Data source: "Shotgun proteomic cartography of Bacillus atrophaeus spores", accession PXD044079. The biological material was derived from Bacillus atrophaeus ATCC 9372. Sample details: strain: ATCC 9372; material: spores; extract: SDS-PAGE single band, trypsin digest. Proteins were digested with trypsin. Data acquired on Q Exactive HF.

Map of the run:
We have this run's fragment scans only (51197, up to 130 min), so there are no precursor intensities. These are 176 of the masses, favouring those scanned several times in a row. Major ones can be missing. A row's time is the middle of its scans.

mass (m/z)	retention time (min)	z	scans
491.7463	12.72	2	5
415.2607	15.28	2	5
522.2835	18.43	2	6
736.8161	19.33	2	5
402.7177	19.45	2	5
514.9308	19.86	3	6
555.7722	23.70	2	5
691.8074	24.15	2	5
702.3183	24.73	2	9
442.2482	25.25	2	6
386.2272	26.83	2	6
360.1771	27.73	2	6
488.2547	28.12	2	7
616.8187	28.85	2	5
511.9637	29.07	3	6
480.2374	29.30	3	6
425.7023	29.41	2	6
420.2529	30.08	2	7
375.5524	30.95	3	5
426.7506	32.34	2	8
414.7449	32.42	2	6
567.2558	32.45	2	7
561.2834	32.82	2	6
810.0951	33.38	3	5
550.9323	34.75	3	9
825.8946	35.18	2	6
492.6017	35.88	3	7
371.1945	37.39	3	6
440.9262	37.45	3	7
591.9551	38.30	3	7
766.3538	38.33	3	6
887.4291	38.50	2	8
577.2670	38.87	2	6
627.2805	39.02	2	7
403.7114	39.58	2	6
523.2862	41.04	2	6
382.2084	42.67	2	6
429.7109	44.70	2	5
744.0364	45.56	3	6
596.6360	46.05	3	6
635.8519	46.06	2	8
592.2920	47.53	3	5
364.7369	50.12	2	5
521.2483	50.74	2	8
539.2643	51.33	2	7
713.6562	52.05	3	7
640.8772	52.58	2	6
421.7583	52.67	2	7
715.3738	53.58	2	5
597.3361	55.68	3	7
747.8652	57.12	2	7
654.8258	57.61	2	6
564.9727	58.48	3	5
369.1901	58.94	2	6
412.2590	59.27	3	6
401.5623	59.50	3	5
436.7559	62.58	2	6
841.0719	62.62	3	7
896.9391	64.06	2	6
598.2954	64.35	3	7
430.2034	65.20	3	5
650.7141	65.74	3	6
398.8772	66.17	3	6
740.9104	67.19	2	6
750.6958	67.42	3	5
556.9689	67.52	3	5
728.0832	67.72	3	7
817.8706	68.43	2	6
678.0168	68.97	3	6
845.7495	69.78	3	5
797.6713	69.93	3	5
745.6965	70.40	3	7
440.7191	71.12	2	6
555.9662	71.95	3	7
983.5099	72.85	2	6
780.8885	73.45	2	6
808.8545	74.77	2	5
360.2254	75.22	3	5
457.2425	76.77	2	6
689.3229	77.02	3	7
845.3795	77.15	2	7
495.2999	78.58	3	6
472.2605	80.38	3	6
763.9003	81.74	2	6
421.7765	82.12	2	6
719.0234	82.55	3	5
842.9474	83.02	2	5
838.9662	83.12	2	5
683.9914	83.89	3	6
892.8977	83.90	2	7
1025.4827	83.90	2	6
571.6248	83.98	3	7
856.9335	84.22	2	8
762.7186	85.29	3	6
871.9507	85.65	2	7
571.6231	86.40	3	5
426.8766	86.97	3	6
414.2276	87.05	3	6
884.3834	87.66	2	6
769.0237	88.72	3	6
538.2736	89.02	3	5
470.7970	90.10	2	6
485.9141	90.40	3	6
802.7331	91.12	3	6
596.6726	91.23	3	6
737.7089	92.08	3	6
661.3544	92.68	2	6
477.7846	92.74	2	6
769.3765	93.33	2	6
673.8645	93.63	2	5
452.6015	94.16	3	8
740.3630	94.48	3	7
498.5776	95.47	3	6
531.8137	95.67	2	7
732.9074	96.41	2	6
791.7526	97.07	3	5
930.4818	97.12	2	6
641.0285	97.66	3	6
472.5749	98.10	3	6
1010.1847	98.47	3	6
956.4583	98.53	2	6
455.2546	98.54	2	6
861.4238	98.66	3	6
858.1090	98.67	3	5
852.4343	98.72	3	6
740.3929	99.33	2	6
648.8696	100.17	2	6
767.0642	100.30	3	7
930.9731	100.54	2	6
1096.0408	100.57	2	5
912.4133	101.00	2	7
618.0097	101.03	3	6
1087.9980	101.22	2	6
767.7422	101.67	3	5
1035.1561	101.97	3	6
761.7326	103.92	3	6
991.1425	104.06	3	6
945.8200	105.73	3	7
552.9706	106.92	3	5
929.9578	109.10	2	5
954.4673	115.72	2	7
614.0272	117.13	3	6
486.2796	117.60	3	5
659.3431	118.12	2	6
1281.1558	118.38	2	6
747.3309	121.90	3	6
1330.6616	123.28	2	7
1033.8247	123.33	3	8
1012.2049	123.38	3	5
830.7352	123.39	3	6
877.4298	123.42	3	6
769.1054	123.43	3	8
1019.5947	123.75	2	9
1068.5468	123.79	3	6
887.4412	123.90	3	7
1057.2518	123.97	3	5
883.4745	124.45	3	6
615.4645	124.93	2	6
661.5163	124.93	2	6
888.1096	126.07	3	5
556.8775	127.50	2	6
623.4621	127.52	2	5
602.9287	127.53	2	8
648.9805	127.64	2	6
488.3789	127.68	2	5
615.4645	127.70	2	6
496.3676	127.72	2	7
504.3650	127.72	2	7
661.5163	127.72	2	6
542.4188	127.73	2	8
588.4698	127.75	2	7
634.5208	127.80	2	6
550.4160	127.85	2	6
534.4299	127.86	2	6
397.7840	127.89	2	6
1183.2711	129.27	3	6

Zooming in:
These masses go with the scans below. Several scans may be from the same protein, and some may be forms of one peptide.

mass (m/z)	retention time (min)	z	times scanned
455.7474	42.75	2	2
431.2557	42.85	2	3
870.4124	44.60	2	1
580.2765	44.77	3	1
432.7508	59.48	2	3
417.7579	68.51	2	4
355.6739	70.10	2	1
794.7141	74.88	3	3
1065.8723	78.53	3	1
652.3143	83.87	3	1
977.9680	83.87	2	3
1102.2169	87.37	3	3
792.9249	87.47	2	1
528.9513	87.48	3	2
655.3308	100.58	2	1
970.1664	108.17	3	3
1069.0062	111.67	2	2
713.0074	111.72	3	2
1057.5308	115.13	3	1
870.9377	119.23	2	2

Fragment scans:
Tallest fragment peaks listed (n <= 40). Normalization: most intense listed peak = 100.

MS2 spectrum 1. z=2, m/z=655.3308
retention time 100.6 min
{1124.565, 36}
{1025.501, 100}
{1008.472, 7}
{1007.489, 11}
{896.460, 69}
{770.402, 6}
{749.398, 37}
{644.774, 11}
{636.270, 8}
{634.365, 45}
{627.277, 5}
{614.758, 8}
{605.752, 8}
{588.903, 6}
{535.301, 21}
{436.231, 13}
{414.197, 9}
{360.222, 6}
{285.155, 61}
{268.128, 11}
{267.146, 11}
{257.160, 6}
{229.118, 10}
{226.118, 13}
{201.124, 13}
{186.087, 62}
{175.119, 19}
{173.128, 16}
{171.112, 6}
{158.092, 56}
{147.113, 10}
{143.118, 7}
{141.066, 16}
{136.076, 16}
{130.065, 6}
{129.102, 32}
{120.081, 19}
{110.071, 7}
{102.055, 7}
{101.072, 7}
Ranked matches:
  NAVEFDVVNFR, probability 99%
Marked peaks: 175.12 [y1] | 436.23 [y3] | 535.30 [y4] | 634.37 [y5] | 749.40 [y6] | 896.46 [y7] | 1025.50 [y8] | 1124.57 [y9] | 186.09 [b2] | 285.16 [b3] | 414.20 [b4] | 1007.49 [y8-H2O] | 1008.47 [y8-NH3] | 267.15 [b3-H2O] | 268.13 [b3-NH3] | 158.09 [a2] | 257.16 [a3] | 143.12 [internal-AV-CO] | 171.11 [internal-AV] | 201.12 [internal-VE-CO] | 229.12 [internal-VE] | 102.06 [imm(E)] | 120.08 [imm(F)]

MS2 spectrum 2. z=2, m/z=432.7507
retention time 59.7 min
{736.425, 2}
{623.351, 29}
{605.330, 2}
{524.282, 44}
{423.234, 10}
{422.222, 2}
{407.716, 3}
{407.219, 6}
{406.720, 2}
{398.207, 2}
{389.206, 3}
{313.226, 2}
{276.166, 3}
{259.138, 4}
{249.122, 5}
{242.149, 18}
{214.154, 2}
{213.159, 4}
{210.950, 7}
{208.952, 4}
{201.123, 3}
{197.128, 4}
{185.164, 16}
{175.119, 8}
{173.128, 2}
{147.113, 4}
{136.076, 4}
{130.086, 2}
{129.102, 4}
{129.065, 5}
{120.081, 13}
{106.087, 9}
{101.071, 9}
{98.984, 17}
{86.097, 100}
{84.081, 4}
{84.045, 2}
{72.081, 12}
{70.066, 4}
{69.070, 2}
Ranked matches:
  GAIVTFTR, probability 99%
Marked peaks: 175.12 [y1] | 276.17 [y2] | 423.23 [y3] | 524.28 [y4] | 623.35 [y5] | 129.07 [b2] | 242.15 [b3] | 259.14 [y2-NH3] | 101.07 [a2] | 214.15 [a3] | 173.13 [internal-VT-CO] | 185.16 [internal-IV-CO] | 201.12 [internal-VT] | 213.16 [internal-IV] | 249.12 [internal-TF] | 72.08 [imm(V)] | 86.10 [imm(L/I)] | 120.08 [imm(F)]

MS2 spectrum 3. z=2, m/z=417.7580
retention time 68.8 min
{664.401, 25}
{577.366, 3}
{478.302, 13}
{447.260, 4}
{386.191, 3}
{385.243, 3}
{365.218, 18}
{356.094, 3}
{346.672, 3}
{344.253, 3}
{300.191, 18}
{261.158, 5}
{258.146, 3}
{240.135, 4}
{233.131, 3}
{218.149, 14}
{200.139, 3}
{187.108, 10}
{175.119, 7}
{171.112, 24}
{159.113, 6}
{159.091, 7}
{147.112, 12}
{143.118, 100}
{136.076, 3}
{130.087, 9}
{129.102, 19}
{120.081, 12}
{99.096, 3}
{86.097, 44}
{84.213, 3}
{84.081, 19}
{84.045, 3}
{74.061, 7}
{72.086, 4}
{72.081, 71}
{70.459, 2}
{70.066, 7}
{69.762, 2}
Ranked matches:
  AVSVLFAK, probability 99%
Marked peaks: 147.11 [y1] | 218.15 [y2] | 365.22 [y3] | 478.30 [y4] | 577.37 [y5] | 664.40 [y6] | 171.11 [b2] | 258.15 [b3] | 129.10 [y1-H2O] | 130.09 [y1-NH3] | 200.14 [y2-H2O] | 240.14 [b3-H2O] | 143.12 [a2] | 159.11 [internal-VS-CO] | 187.11 [internal-VS] | 261.16 [internal-LF] | 300.19 [internal-SVL] | 447.26 [internal-SVLF] | 72.08 [imm(V)] | 84.08 [imm(K-NH3)] | 86.10 [imm(L/I)] | 120.08 [imm(F)]

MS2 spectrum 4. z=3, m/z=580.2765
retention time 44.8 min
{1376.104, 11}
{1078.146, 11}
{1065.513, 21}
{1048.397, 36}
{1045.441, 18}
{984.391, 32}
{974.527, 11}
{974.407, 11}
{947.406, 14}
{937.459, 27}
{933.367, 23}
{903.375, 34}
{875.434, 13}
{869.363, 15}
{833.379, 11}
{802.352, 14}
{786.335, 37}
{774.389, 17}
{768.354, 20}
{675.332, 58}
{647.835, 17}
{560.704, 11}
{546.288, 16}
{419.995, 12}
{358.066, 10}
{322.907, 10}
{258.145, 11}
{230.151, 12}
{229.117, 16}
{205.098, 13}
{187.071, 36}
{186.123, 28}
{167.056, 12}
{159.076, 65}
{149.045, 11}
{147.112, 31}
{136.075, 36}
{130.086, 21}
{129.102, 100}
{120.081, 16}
Ranked matches:
  DAEETKQYVENEGVK, probability 99%
Marked peaks: 147.11 [y1] | 546.29 [y5] | 675.33 [y6] | 774.39 [y7] | 937.46 [y8] | 1065.51 [y9] | 647.84 [y11++] | 187.07 [b2] | 802.35 [b7] | 129.10 [y1-H2O] | 130.09 [y1-NH3] | 768.35 [y13-NH3++] | 947.41 [b8-H2O] | 159.08 [a2] | 229.12 [internal-VE] | 230.15 [internal-TK] | 136.08 [imm(Y)]

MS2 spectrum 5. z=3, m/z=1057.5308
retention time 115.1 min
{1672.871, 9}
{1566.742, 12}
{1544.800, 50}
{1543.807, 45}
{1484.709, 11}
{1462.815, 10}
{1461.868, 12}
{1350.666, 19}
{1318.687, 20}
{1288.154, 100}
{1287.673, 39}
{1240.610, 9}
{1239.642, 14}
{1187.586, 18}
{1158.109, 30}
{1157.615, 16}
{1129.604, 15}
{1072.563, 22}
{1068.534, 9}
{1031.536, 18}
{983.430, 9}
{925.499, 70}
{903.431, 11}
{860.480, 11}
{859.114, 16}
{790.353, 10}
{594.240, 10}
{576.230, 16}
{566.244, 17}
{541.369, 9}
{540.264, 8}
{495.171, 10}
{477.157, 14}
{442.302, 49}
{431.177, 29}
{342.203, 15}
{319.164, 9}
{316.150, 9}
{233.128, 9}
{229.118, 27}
Ranked matches:
  TVDDYPYGGGAGMVLKPQPVFDAVEELTAK picked at isotope +3, probability 40%
  TVDDYPYGGGAGMVLKPQ(deam)PVFDAVEELTAK picked at isotope +2, probability 20%
Either deamidation, or the instrument picked a heavier isotope.
Marked peaks (first sequence): 860.48 [y8] | 1318.69 [y12] | 1543.81 [y14] | 1157.62 [y23++] | 1287.67 [y25++] | 316.15 [b3] | 431.18 [b4] | 594.24 [b5] | 576.23 [b5-H2O] | 566.24 [a5] | 1158.11 [y23++ isotope] | 1544.80 [y14 isotope]

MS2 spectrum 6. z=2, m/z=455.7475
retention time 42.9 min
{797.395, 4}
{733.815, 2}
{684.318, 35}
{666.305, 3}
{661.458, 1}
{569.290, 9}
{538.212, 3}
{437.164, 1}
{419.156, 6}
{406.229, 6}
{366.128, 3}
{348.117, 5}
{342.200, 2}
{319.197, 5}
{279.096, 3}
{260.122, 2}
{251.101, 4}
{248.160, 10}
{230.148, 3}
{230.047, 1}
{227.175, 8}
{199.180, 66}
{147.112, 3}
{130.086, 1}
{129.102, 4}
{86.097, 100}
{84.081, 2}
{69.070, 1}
Ranked matches:
  LIDYSATK, probability 99%
Marked peaks: 147.11 [y1] | 248.16 [y2] | 319.20 [y3] | 406.23 [y4] | 569.29 [y5] | 684.32 [y6] | 797.40 [y7] | 227.18 [b2] | 342.20 [b3] | 129.10 [y1-H2O] | 130.09 [y1-NH3] | 230.15 [y2-H2O] | 666.31 [y6-H2O] | 199.18 [a2] | 251.10 [internal-YS] | 260.12 [internal-SAT] | 279.10 [internal-DY] | 348.12 [internal-DYS-H2O] | 366.13 [internal-DYS] | 437.16 [internal-DYSA] | 84.08 [imm(K-NH3)] | 86.10 [imm(L/I)]

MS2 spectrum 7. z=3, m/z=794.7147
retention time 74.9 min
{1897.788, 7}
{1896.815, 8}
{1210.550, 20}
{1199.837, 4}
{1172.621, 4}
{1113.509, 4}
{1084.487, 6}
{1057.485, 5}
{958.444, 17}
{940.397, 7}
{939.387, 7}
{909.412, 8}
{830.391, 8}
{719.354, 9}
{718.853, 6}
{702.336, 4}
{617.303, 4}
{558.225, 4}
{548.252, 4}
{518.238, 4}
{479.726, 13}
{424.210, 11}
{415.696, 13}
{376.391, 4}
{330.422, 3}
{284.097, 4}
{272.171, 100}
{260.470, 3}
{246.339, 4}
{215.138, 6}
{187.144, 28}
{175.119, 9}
Ranked matches:
  TLPPQHQNQQPGFEYVMDPR, probability 90%
Marked peaks: 175.12 [y1] | 272.17 [y2] | 518.24 [y4] | 617.30 [y5] | 909.41 [y7] | 1113.51 [y9] | 1210.55 [y10] | 1084.49 [y18++] | 215.14 [b2] | 548.25 [y9-H2O++] | 187.14 [a2]

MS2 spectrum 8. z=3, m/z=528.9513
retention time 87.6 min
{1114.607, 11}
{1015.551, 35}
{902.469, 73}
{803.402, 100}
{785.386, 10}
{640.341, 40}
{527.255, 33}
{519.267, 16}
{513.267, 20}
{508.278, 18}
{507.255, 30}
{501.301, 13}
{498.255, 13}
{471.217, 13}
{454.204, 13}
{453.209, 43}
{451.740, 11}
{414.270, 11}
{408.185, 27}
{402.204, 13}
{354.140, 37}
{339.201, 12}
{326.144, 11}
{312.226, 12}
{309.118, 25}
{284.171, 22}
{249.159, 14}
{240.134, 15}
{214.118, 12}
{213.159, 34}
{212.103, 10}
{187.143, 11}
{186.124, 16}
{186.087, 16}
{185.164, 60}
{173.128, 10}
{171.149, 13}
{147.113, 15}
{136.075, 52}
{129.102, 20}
Ranked matches:
  EGANVVIVYLNEHK, probability 99%
Marked peaks: 147.11 [y1] | 284.17 [y2] | 527.26 [y4] | 640.34 [y5] | 803.40 [y6] | 402.20 [y6++] | 902.47 [y7] | 451.74 [y7++] | 1015.55 [y8] | 508.28 [y8++] | 1114.61 [y9] | 471.22 [b5] | 129.10 [y1-H2O] | 785.39 [y6-H2O] | 354.14 [b4-H2O] | 453.21 [b5-H2O] | 185.16 [internal-VI-CO] | 186.09 [internal-AN] | 186.12 [internal-NV-CO] | 213.16 [internal-VI] | 214.12 [internal-NV] | 312.23 [internal-VVI] | 136.08 [imm(Y)]

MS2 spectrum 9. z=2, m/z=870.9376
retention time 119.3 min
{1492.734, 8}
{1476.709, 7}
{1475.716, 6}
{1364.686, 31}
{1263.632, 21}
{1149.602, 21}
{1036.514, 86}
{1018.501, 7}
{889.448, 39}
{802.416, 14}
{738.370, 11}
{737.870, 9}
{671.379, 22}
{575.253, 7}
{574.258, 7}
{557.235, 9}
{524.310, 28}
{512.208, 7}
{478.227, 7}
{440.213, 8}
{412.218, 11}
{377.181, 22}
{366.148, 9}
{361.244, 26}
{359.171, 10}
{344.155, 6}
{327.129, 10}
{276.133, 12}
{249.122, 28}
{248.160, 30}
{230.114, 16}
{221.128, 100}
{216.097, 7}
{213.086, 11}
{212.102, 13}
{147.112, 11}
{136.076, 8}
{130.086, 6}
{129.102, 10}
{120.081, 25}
Ranked matches:
  TFQTNIFSMFYLTK, probability 99%
Marked peaks: 147.11 [y1] | 248.16 [y2] | 361.24 [y3] | 524.31 [y4] | 671.38 [y5] | 802.42 [y6] | 889.45 [y7] | 1036.51 [y8] | 1149.60 [y9] | 1263.63 [y10] | 1364.69 [y11] | 1492.73 [y12] | 249.12 [b2] | 377.18 [b3] | 478.23 [b4] | 129.10 [y1-H2O] | 130.09 [y1-NH3] | 1018.50 [y8-H2O] | 737.87 [y12-H2O++] | 738.37 [y12-NH3++] | 359.17 [b3-H2O] | 574.26 [b5-H2O] | 221.13 [a2] | 212.10 [internal-QT-H2O] | 216.10 [internal-TN] | 230.11 [internal-QT] | 276.13 [internal-FQ] | 344.16 [internal-QTN] | 366.15 [internal-FSM] | 120.08 [imm(F)] | 136.08 [imm(Y)]

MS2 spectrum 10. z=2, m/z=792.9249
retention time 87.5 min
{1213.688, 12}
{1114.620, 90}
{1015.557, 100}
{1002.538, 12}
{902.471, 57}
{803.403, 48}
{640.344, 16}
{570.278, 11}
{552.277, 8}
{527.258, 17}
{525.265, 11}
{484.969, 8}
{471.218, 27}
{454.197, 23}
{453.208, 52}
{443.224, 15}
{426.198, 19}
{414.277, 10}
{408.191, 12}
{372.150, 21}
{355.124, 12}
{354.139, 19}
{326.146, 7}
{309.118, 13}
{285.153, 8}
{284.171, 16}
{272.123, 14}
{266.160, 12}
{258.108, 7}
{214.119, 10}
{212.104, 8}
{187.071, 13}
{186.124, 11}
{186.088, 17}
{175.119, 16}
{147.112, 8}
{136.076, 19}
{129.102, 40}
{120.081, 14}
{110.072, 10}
Same neutral mass as scan 8, in a different charge state and at about the same time. The peaks in common include scan 8's y1, y2, y4, y5, y6, y7, y8 and y9.
Ranked matches:
  EGANVVIVYLNEHK, probability 99%
Marked peaks: 147.11 [y1] | 284.17 [y2] | 527.26 [y4] | 640.34 [y5] | 803.40 [y6] | 902.47 [y7] | 1015.56 [y8] | 1114.62 [y9] | 1213.69 [y10] | 187.07 [b2] | 258.11 [b3] | 372.15 [b4] | 471.22 [b5] | 570.28 [b6] | 129.10 [y1-H2O] | 266.16 [y2-H2O] | 443.22 [y7-NH3++] | 354.14 [b4-H2O] | 355.12 [b4-NH3] | 453.21 [b5-H2O] | 454.20 [b5-NH3] | 552.28 [b6-H2O] | 186.09 [internal-AN] | 186.12 [internal-NV-CO] | 214.12 [internal-NV] | 285.15 [internal-ANV] | 110.07 [imm(H)] | 136.08 [imm(Y)]

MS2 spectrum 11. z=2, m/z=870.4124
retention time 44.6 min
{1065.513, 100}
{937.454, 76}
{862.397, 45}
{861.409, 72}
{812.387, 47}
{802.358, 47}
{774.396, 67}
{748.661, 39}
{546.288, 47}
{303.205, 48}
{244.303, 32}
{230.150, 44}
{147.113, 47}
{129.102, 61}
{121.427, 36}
Ranked matches:
  DAEETKQYVENEGVK picked at isotope +1, probability 99%
Marked peaks: 147.11 [y1] | 303.21 [y3] | 546.29 [y5] | 774.40 [y7] | 937.45 [y8] | 1065.51 [y9] | 812.39 [y14++] | 802.36 [b7] | 129.10 [y1-H2O] | 861.41 [p-NH3++] | 230.15 [internal-TK]

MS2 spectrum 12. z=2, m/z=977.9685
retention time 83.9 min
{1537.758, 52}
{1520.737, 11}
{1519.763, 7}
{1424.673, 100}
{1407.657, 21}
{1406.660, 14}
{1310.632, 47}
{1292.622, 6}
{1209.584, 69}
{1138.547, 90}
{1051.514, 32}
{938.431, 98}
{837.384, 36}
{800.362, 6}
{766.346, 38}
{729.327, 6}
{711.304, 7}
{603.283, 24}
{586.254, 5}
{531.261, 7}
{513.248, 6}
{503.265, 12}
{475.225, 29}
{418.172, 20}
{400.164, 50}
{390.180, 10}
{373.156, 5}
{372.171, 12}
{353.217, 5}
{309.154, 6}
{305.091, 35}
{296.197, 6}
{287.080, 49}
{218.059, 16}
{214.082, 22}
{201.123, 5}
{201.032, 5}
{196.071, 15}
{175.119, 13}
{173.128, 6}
Ranked matches:
  GC(cam)SIINTASITAYQGNER, probability 99%
Marked peaks: 175.12 [y1] | 475.23 [y4] | 603.28 [y5] | 766.35 [y6] | 837.38 [y7] | 938.43 [y8] | 1051.51 [y9] | 1138.55 [y10] | 1209.58 [y11] | 1310.63 [y12] | 1424.67 [y13] | 218.06 [b2] | 305.09 [b3] | 418.17 [b4] | 531.26 [b5] | 586.25 [y5-NH3] | 1292.62 [y12-H2O] | 1406.66 [y13-H2O] | 1407.66 [y13-NH3] | 1520.74 [y14-NH3] | 287.08 [b3-H2O] | 400.16 [b4-H2O] | 513.25 [b5-H2O] | 729.33 [b7-NH3] | 800.36 [b8-NH3] | 390.18 [a4] | 503.27 [a5] | 173.13 [internal-SI-CO] | 201.12 [internal-SI]

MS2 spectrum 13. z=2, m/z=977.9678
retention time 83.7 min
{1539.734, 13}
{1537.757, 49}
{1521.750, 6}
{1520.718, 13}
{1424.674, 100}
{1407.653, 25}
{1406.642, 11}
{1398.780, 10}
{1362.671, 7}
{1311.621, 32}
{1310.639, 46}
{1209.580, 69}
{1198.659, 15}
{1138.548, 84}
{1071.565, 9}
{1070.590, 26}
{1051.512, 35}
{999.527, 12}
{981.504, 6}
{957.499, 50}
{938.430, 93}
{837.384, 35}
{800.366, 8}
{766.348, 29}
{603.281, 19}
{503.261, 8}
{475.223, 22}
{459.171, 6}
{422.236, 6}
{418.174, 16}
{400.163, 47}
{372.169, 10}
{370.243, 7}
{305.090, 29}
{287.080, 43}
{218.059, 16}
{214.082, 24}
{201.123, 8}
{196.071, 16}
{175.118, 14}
Same precursor as scan 12 and at about the same time. Shared peaks include that scan's y6, y7, y8, y9, y10, y11, y12 and y13.
Ranked matches:
  GC(cam)SIINTASITAYQGNER, probability 99%
Marked peaks: 175.12 [y1] | 475.22 [y4] | 603.28 [y5] | 766.35 [y6] | 837.38 [y7] | 938.43 [y8] | 1051.51 [y9] | 1138.55 [y10] | 1209.58 [y11] | 1310.64 [y12] | 1424.67 [y13] | 218.06 [b2] | 305.09 [b3] | 418.17 [b4] | 1406.64 [y13-H2O] | 1407.65 [y13-NH3] | 287.08 [b3-H2O] | 400.16 [b4-H2O] | 800.37 [b8-NH3] | 1520.72 [b15-NH3] | 201.12 [internal-SI]

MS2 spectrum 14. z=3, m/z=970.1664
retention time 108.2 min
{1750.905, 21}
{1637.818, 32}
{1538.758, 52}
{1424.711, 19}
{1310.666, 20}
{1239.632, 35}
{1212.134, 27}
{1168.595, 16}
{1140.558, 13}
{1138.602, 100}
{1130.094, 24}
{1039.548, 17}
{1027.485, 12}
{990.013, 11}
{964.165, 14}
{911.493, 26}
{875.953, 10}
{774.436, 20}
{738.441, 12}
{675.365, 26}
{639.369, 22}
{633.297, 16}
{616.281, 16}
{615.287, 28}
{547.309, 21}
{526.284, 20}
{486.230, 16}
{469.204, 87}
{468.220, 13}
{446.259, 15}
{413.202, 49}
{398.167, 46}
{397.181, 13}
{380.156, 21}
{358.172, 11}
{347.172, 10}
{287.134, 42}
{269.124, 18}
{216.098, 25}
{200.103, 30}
Ranked matches:
  QASQAFPSIDILVNNAAEQHVQTGIEK, probability 99%
Marked peaks: 446.26 [y4] | 547.31 [y5] | 675.37 [y6] | 774.44 [y7] | 911.49 [y8] | 1039.55 [y9] | 1168.60 [y10] | 1239.63 [y11] | 1310.67 [y12] | 1424.71 [y13] | 1538.76 [y14] | 1637.82 [y15] | 1750.91 [y16] | 875.95 [y16++] | 990.01 [y18++] | 1138.60 [y21++] | 1212.13 [y22++] | 200.10 [b2] | 287.13 [b3] | 486.23 [b5] | 633.30 [b6] | 269.12 [b3-H2O] | 397.18 [b4-H2O] | 398.17 [b4-NH3] | 468.22 [b5-H2O] | 469.20 [b5-NH3] | 615.29 [b6-H2O] | 1027.49 [b10-H2O] | 1140.56 [b11-H2O] | 964.17 [p-H2O+++] | 216.10 [internal-SQ] | 347.17 [internal-QAF] | 358.17 [internal-ASQA] | 413.20 [internal-PSID] | 526.28 [internal-PSIDI] | 639.37 [internal-PSIDIL]

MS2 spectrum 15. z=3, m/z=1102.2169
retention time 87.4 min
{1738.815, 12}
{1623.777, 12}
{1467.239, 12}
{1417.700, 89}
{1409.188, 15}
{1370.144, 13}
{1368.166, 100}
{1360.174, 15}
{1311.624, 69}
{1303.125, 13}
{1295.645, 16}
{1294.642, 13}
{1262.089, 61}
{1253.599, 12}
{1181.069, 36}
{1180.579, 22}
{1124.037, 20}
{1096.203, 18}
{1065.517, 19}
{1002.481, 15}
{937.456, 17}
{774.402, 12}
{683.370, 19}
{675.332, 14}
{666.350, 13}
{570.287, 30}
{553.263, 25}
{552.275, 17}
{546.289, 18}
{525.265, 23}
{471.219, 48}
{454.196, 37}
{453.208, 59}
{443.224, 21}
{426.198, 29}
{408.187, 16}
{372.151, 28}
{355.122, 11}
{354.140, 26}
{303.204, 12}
Compared with scan 4, the neutral mass is about 1565.82 Da heavier. Shared peaks include that scan's y5, y6, y7, y8 and y9.
Ranked matches:
  EGANVVIVYLNEHKDAEETKQYVENEGVK, probability 99%
Marked peaks: 303.20 [y3] | 546.29 [y5] | 675.33 [y6] | 774.40 [y7] | 937.46 [y8] | 1065.52 [y9] | 1294.64 [y11] | 1623.78 [y14] | 1738.82 [y15] | 1002.48 [y17++] | 1124.04 [y19++] | 1180.58 [y20++] | 1262.09 [y21++] | 1311.62 [y22++] | 1368.17 [y23++] | 1417.70 [y24++] | 1467.24 [y25++] | 372.15 [b4] | 471.22 [b5] | 570.29 [b6] | 683.37 [b7] | 1253.60 [y21-NH3++] | 1303.13 [y22-NH3++] | 1409.19 [y24-NH3++] | 354.14 [b4-H2O] | 355.12 [b4-NH3] | 453.21 [b5-H2O] | 454.20 [b5-NH3] | 552.28 [b6-H2O] | 553.26 [b6-NH3] | 666.35 [b7-NH3] | 443.22 [a5] | 1096.20 [p-H2O+++] | 1295.65 [y11 isotope]

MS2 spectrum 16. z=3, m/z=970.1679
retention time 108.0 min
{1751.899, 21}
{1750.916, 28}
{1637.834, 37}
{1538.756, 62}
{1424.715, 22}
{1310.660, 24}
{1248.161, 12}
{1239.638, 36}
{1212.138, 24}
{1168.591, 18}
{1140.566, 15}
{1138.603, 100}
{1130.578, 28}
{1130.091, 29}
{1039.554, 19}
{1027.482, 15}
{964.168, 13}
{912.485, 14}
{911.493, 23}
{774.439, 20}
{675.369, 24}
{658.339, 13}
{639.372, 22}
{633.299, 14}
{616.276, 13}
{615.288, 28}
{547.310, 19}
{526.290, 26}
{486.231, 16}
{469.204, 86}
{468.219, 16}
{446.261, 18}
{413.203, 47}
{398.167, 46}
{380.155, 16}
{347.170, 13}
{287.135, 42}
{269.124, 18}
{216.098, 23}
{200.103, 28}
Same precursor as scan 14 and at about the same time. Recurring here: that scan's y11, y12, y13, y14, y15, y16, y21++ and y22++.
Ranked matches:
  QASQAFPSIDILVNNAAEQHVQTGIEK, probability 99%
Marked peaks: 446.26 [y4] | 547.31 [y5] | 675.37 [y6] | 774.44 [y7] | 911.49 [y8] | 1039.55 [y9] | 1168.59 [y10] | 1239.64 [y11] | 1310.66 [y12] | 1424.72 [y13] | 1538.76 [y14] | 1637.83 [y15] | 1750.92 [y16] | 1138.60 [y21++] | 1212.14 [y22++] | 200.10 [b2] | 287.14 [b3] | 486.23 [b5] | 633.30 [b6] | 658.34 [y6-NH3] | 1130.09 [y21-NH3++] | 269.12 [b3-H2O] | 398.17 [b4-NH3] | 468.22 [b5-H2O] | 469.20 [b5-NH3] | 615.29 [b6-H2O] | 616.28 [b6-NH3] | 1027.48 [b10-H2O] | 1140.57 [b11-H2O] | 964.17 [p-H2O+++] | 216.10 [internal-SQ] | 347.17 [internal-QAF] | 413.20 [internal-PSID] | 526.29 [internal-PSIDI] | 639.37 [internal-PSIDIL]

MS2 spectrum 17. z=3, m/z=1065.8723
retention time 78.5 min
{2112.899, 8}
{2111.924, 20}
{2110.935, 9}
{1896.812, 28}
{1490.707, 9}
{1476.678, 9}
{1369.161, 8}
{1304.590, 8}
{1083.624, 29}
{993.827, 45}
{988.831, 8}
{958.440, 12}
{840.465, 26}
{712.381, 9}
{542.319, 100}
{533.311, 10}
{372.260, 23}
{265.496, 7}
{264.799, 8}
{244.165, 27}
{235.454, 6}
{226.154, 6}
Ranked matches:
  TLPPQHQNQQPGFEYVMDPRPVFDKPK picked at isotope +2, probability 55%
Marked peaks: 244.17 [y2] | 372.26 [y3] | 1083.62 [y9] | 542.32 [y9++] | 993.83 [y25+++] | 2110.94 [b18] | 226.15 [y2-H2O] | 533.31 [y9-H2O++] | 712.38 [internal-PRPVFD] | 2111.92 [b18 isotope]

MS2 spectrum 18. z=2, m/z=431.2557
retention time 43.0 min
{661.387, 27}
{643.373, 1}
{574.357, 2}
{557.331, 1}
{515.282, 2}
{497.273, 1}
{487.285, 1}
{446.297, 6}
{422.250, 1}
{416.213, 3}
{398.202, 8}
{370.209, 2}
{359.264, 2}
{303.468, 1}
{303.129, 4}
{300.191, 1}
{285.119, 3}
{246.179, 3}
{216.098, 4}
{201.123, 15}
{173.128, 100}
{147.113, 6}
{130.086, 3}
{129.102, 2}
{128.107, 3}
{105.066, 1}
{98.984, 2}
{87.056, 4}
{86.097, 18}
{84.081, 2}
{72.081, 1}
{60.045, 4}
Ranked matches:
  SLSQSLVK, probability 99%
Marked peaks: 147.11 [y1] | 246.18 [y2] | 359.26 [y3] | 446.30 [y4] | 574.36 [y5] | 661.39 [y6] | 201.12 [b2] | 416.21 [b4] | 129.10 [y1-H2O] | 130.09 [y1-NH3] | 557.33 [y5-NH3] | 643.37 [y6-H2O] | 398.20 [b4-H2O] | 60.05 [a1] | 173.13 [a2] | 422.25 [p-H2O++] | 216.10 [internal-SQ] | 285.12 [internal-SQS-H2O] | 300.19 [internal-SLV] | 303.13 [internal-SQS] | 72.08 [imm(V)] | 84.08 [imm(K-NH3)] | 86.10 [imm(L/I)]

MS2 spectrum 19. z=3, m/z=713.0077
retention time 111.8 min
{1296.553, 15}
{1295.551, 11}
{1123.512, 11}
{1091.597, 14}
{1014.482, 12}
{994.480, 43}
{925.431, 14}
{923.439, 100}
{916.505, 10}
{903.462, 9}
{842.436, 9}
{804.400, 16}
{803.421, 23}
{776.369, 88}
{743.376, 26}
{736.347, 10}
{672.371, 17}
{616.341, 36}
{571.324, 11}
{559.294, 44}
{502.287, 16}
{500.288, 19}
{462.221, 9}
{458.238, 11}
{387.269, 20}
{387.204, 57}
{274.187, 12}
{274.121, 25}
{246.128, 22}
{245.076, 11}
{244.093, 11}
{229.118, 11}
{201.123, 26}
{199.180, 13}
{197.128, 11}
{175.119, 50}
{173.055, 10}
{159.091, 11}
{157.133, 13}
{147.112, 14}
Ranked matches:
  C(cam)LLIAGDVGDEAFC(cam)NDIVR, probability 99%
Marked peaks: 175.12 [y1] | 274.19 [y2] | 387.27 [y3] | 616.34 [y5] | 776.37 [y6] | 923.44 [y7] | 462.22 [y7++] | 994.48 [y8] | 1123.51 [y9] | 1295.55 [y11] | 274.12 [b2] | 387.20 [b3] | 500.29 [b4] | 571.32 [b5] | 743.38 [b7] | 842.44 [b8] | 1014.48 [b10] | 246.13 [a2] | 173.06 [internal-GD] | 201.12 [internal-DI-CO] | 229.12 [internal-DI] | 244.09 [internal-AGD] | 245.08 [internal-DE] | 1296.55 [y11 isotope]

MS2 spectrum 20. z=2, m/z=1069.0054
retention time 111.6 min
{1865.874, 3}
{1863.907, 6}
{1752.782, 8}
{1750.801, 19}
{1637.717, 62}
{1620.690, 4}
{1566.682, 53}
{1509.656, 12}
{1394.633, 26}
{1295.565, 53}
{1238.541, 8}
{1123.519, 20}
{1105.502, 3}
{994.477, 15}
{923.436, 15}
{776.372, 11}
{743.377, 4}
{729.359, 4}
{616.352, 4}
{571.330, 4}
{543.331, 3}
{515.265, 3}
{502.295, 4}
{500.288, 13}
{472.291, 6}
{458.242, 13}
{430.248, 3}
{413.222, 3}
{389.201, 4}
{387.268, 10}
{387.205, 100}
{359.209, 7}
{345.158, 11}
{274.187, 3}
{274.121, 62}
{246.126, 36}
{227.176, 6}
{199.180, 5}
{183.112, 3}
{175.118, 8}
Same neutral mass as scan 19, in a different charge state and at about the same time. The peaks in common include scan 19's y1, y2, y3, y6, y7, y8, y9 and y11.
Ranked matches:
  C(cam)LLIAGDVGDEAFC(cam)NDIVR, probability 99%
Marked peaks: 175.12 [y1] | 274.19 [y2] | 387.27 [y3] | 502.30 [y4] | 776.37 [y6] | 923.44 [y7] | 994.48 [y8] | 1123.52 [y9] | 1238.54 [y10] | 1295.57 [y11] | 1394.63 [y12] | 1509.66 [y13] | 1566.68 [y14] | 1637.72 [y15] | 1750.80 [y16] | 1863.91 [y17] | 274.12 [b2] | 387.21 [b3] | 500.29 [b4] | 571.33 [b5] | 743.38 [b7] | 1105.50 [y9-H2O] | 1620.69 [y15-NH3] | 246.13 [a2] | 359.21 [a3] | 472.29 [a4] | 543.33 [a5] | 199.18 [internal-LL-CO] | 227.18 [internal-LL]

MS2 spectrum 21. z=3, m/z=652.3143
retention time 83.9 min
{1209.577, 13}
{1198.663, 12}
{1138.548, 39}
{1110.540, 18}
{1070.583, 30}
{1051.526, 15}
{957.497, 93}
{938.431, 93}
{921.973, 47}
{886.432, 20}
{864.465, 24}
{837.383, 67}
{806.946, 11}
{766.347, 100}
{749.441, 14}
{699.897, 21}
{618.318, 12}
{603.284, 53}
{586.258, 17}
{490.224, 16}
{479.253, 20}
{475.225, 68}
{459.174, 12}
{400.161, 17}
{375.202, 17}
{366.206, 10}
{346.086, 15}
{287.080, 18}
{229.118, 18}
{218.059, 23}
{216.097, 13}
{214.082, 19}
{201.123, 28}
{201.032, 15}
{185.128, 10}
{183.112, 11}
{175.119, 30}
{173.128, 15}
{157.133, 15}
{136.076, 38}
Same neutral mass as scan 13, at another charge and at about the same time. Shared peaks include that scan's y1, y4, y5, y6, y7, y8, y10 and y11.
Ranked matches:
  GC(cam)SIINTASITAYQGNER, probability 99%
Marked peaks: 175.12 [y1] | 475.23 [y4] | 603.28 [y5] | 766.35 [y6] | 837.38 [y7] | 938.43 [y8] | 1138.55 [y10] | 1209.58 [y11] | 218.06 [b2] | 586.26 [y5-NH3] | 287.08 [b3-H2O] | 400.16 [b4-H2O] | 173.13 [internal-SI-CO] | 183.11 [internal-SI-H2O] | 201.12 [internal-SI] | 216.10 [internal-NT] | 136.08 [imm(Y)]
Likely also present: IDDDVSLKLPELKDAER, charge 3, m/z 652.68; its peaks: 229.12 [b2] | 459.17 [b4] | 490.22 [y4] | 618.32 [y5] | 957.50 [y8] | 1070.58 [y9]

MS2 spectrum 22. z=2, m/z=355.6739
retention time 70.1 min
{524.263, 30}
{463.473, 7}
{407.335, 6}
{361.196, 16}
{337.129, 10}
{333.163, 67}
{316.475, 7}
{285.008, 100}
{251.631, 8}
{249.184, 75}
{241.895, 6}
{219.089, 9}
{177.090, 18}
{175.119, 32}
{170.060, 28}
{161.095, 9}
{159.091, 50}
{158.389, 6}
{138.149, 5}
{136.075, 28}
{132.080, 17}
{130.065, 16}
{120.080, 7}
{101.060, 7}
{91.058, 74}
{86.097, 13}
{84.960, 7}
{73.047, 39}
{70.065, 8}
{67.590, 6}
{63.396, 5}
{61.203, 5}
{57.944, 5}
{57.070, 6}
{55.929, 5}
Ranked matches: no peptide assigned

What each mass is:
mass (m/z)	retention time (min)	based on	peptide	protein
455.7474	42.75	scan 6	LIDYSATK	Oxidoreductase (A0ABM5LUI0)
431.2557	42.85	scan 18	SLSQSLVK	Oxidoreductase (A0ABM5LUI0)
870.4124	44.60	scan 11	DAEETKQYVENEGVK picked at isotope +1	Oxidoreductase (A0ABM5LUI0)
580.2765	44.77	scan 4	DAEETKQYVENEGVK	Oxidoreductase (A0ABM5LUI0)
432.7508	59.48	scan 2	GAIVTFTR	Oxidoreductase (A0ABM5LUI0)
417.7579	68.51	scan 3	AVSVLFAK	Oxidoreductase (A0ABM5LUI0)
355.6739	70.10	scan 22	not assigned	-
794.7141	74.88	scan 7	TLPPQHQNQQPGFEYVMDPR	Oxidoreductase (A0ABM5LUI0)
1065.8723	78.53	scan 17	TLPPQHQNQQPGFEYVMDPRPVFDKPK picked at isotope +2 (uncertain)	Oxidoreductase (A0ABM5LUI0), if the peptide is right
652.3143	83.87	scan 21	GC(cam)SIINTASITAYQGNER	Oxidoreductase (A0ABM5LUI0)
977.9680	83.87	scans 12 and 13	GC(cam)SIINTASITAYQGNER	Oxidoreductase (A0ABM5LUI0)
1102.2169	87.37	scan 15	EGANVVIVYLNEHKDAEETKQYVENEGVK	Oxidoreductase (A0ABM5LUI0)
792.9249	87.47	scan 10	EGANVVIVYLNEHK	Oxidoreductase (A0ABM5LUI0)
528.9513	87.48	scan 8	EGANVVIVYLNEHK	Oxidoreductase (A0ABM5LUI0)
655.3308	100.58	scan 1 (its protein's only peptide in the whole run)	NAVEFDVVNFR	trmD (rests on one peptide)
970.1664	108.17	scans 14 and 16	QASQAFPSIDILVNNAAEQHVQTGIEK	Oxidoreductase (A0ABM5LUI0)
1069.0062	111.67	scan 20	C(cam)LLIAGDVGDEAFC(cam)NDIVR	Oxidoreductase (A0ABM5LUI0)
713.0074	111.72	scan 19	C(cam)LLIAGDVGDEAFC(cam)NDIVR	Oxidoreductase (A0ABM5LUI0)
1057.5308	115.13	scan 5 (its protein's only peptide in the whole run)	TVDDYPYGGGAGMVLKPQPVFDAVEELTAK picked at isotope +3 (only a guess)	trmD, if the peptide is right (rests on one peptide)
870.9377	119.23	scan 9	TFQTNIFSMFYLTK	Oxidoreductase (A0ABM5LUI0)

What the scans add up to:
- Scans 2, 3, 4, 6, 7, 8, 9, 10, 11, 12, 13, 14, 15, 16, 18, 19, 20 and 21: 12 peptides of Oxidoreductase (BATR1942_02850, A0ABM5LUI0). These scans cover residues 8-27, 56-138, 147-160 and 169-210 of its 285 residues. Scan 17 may belong here too.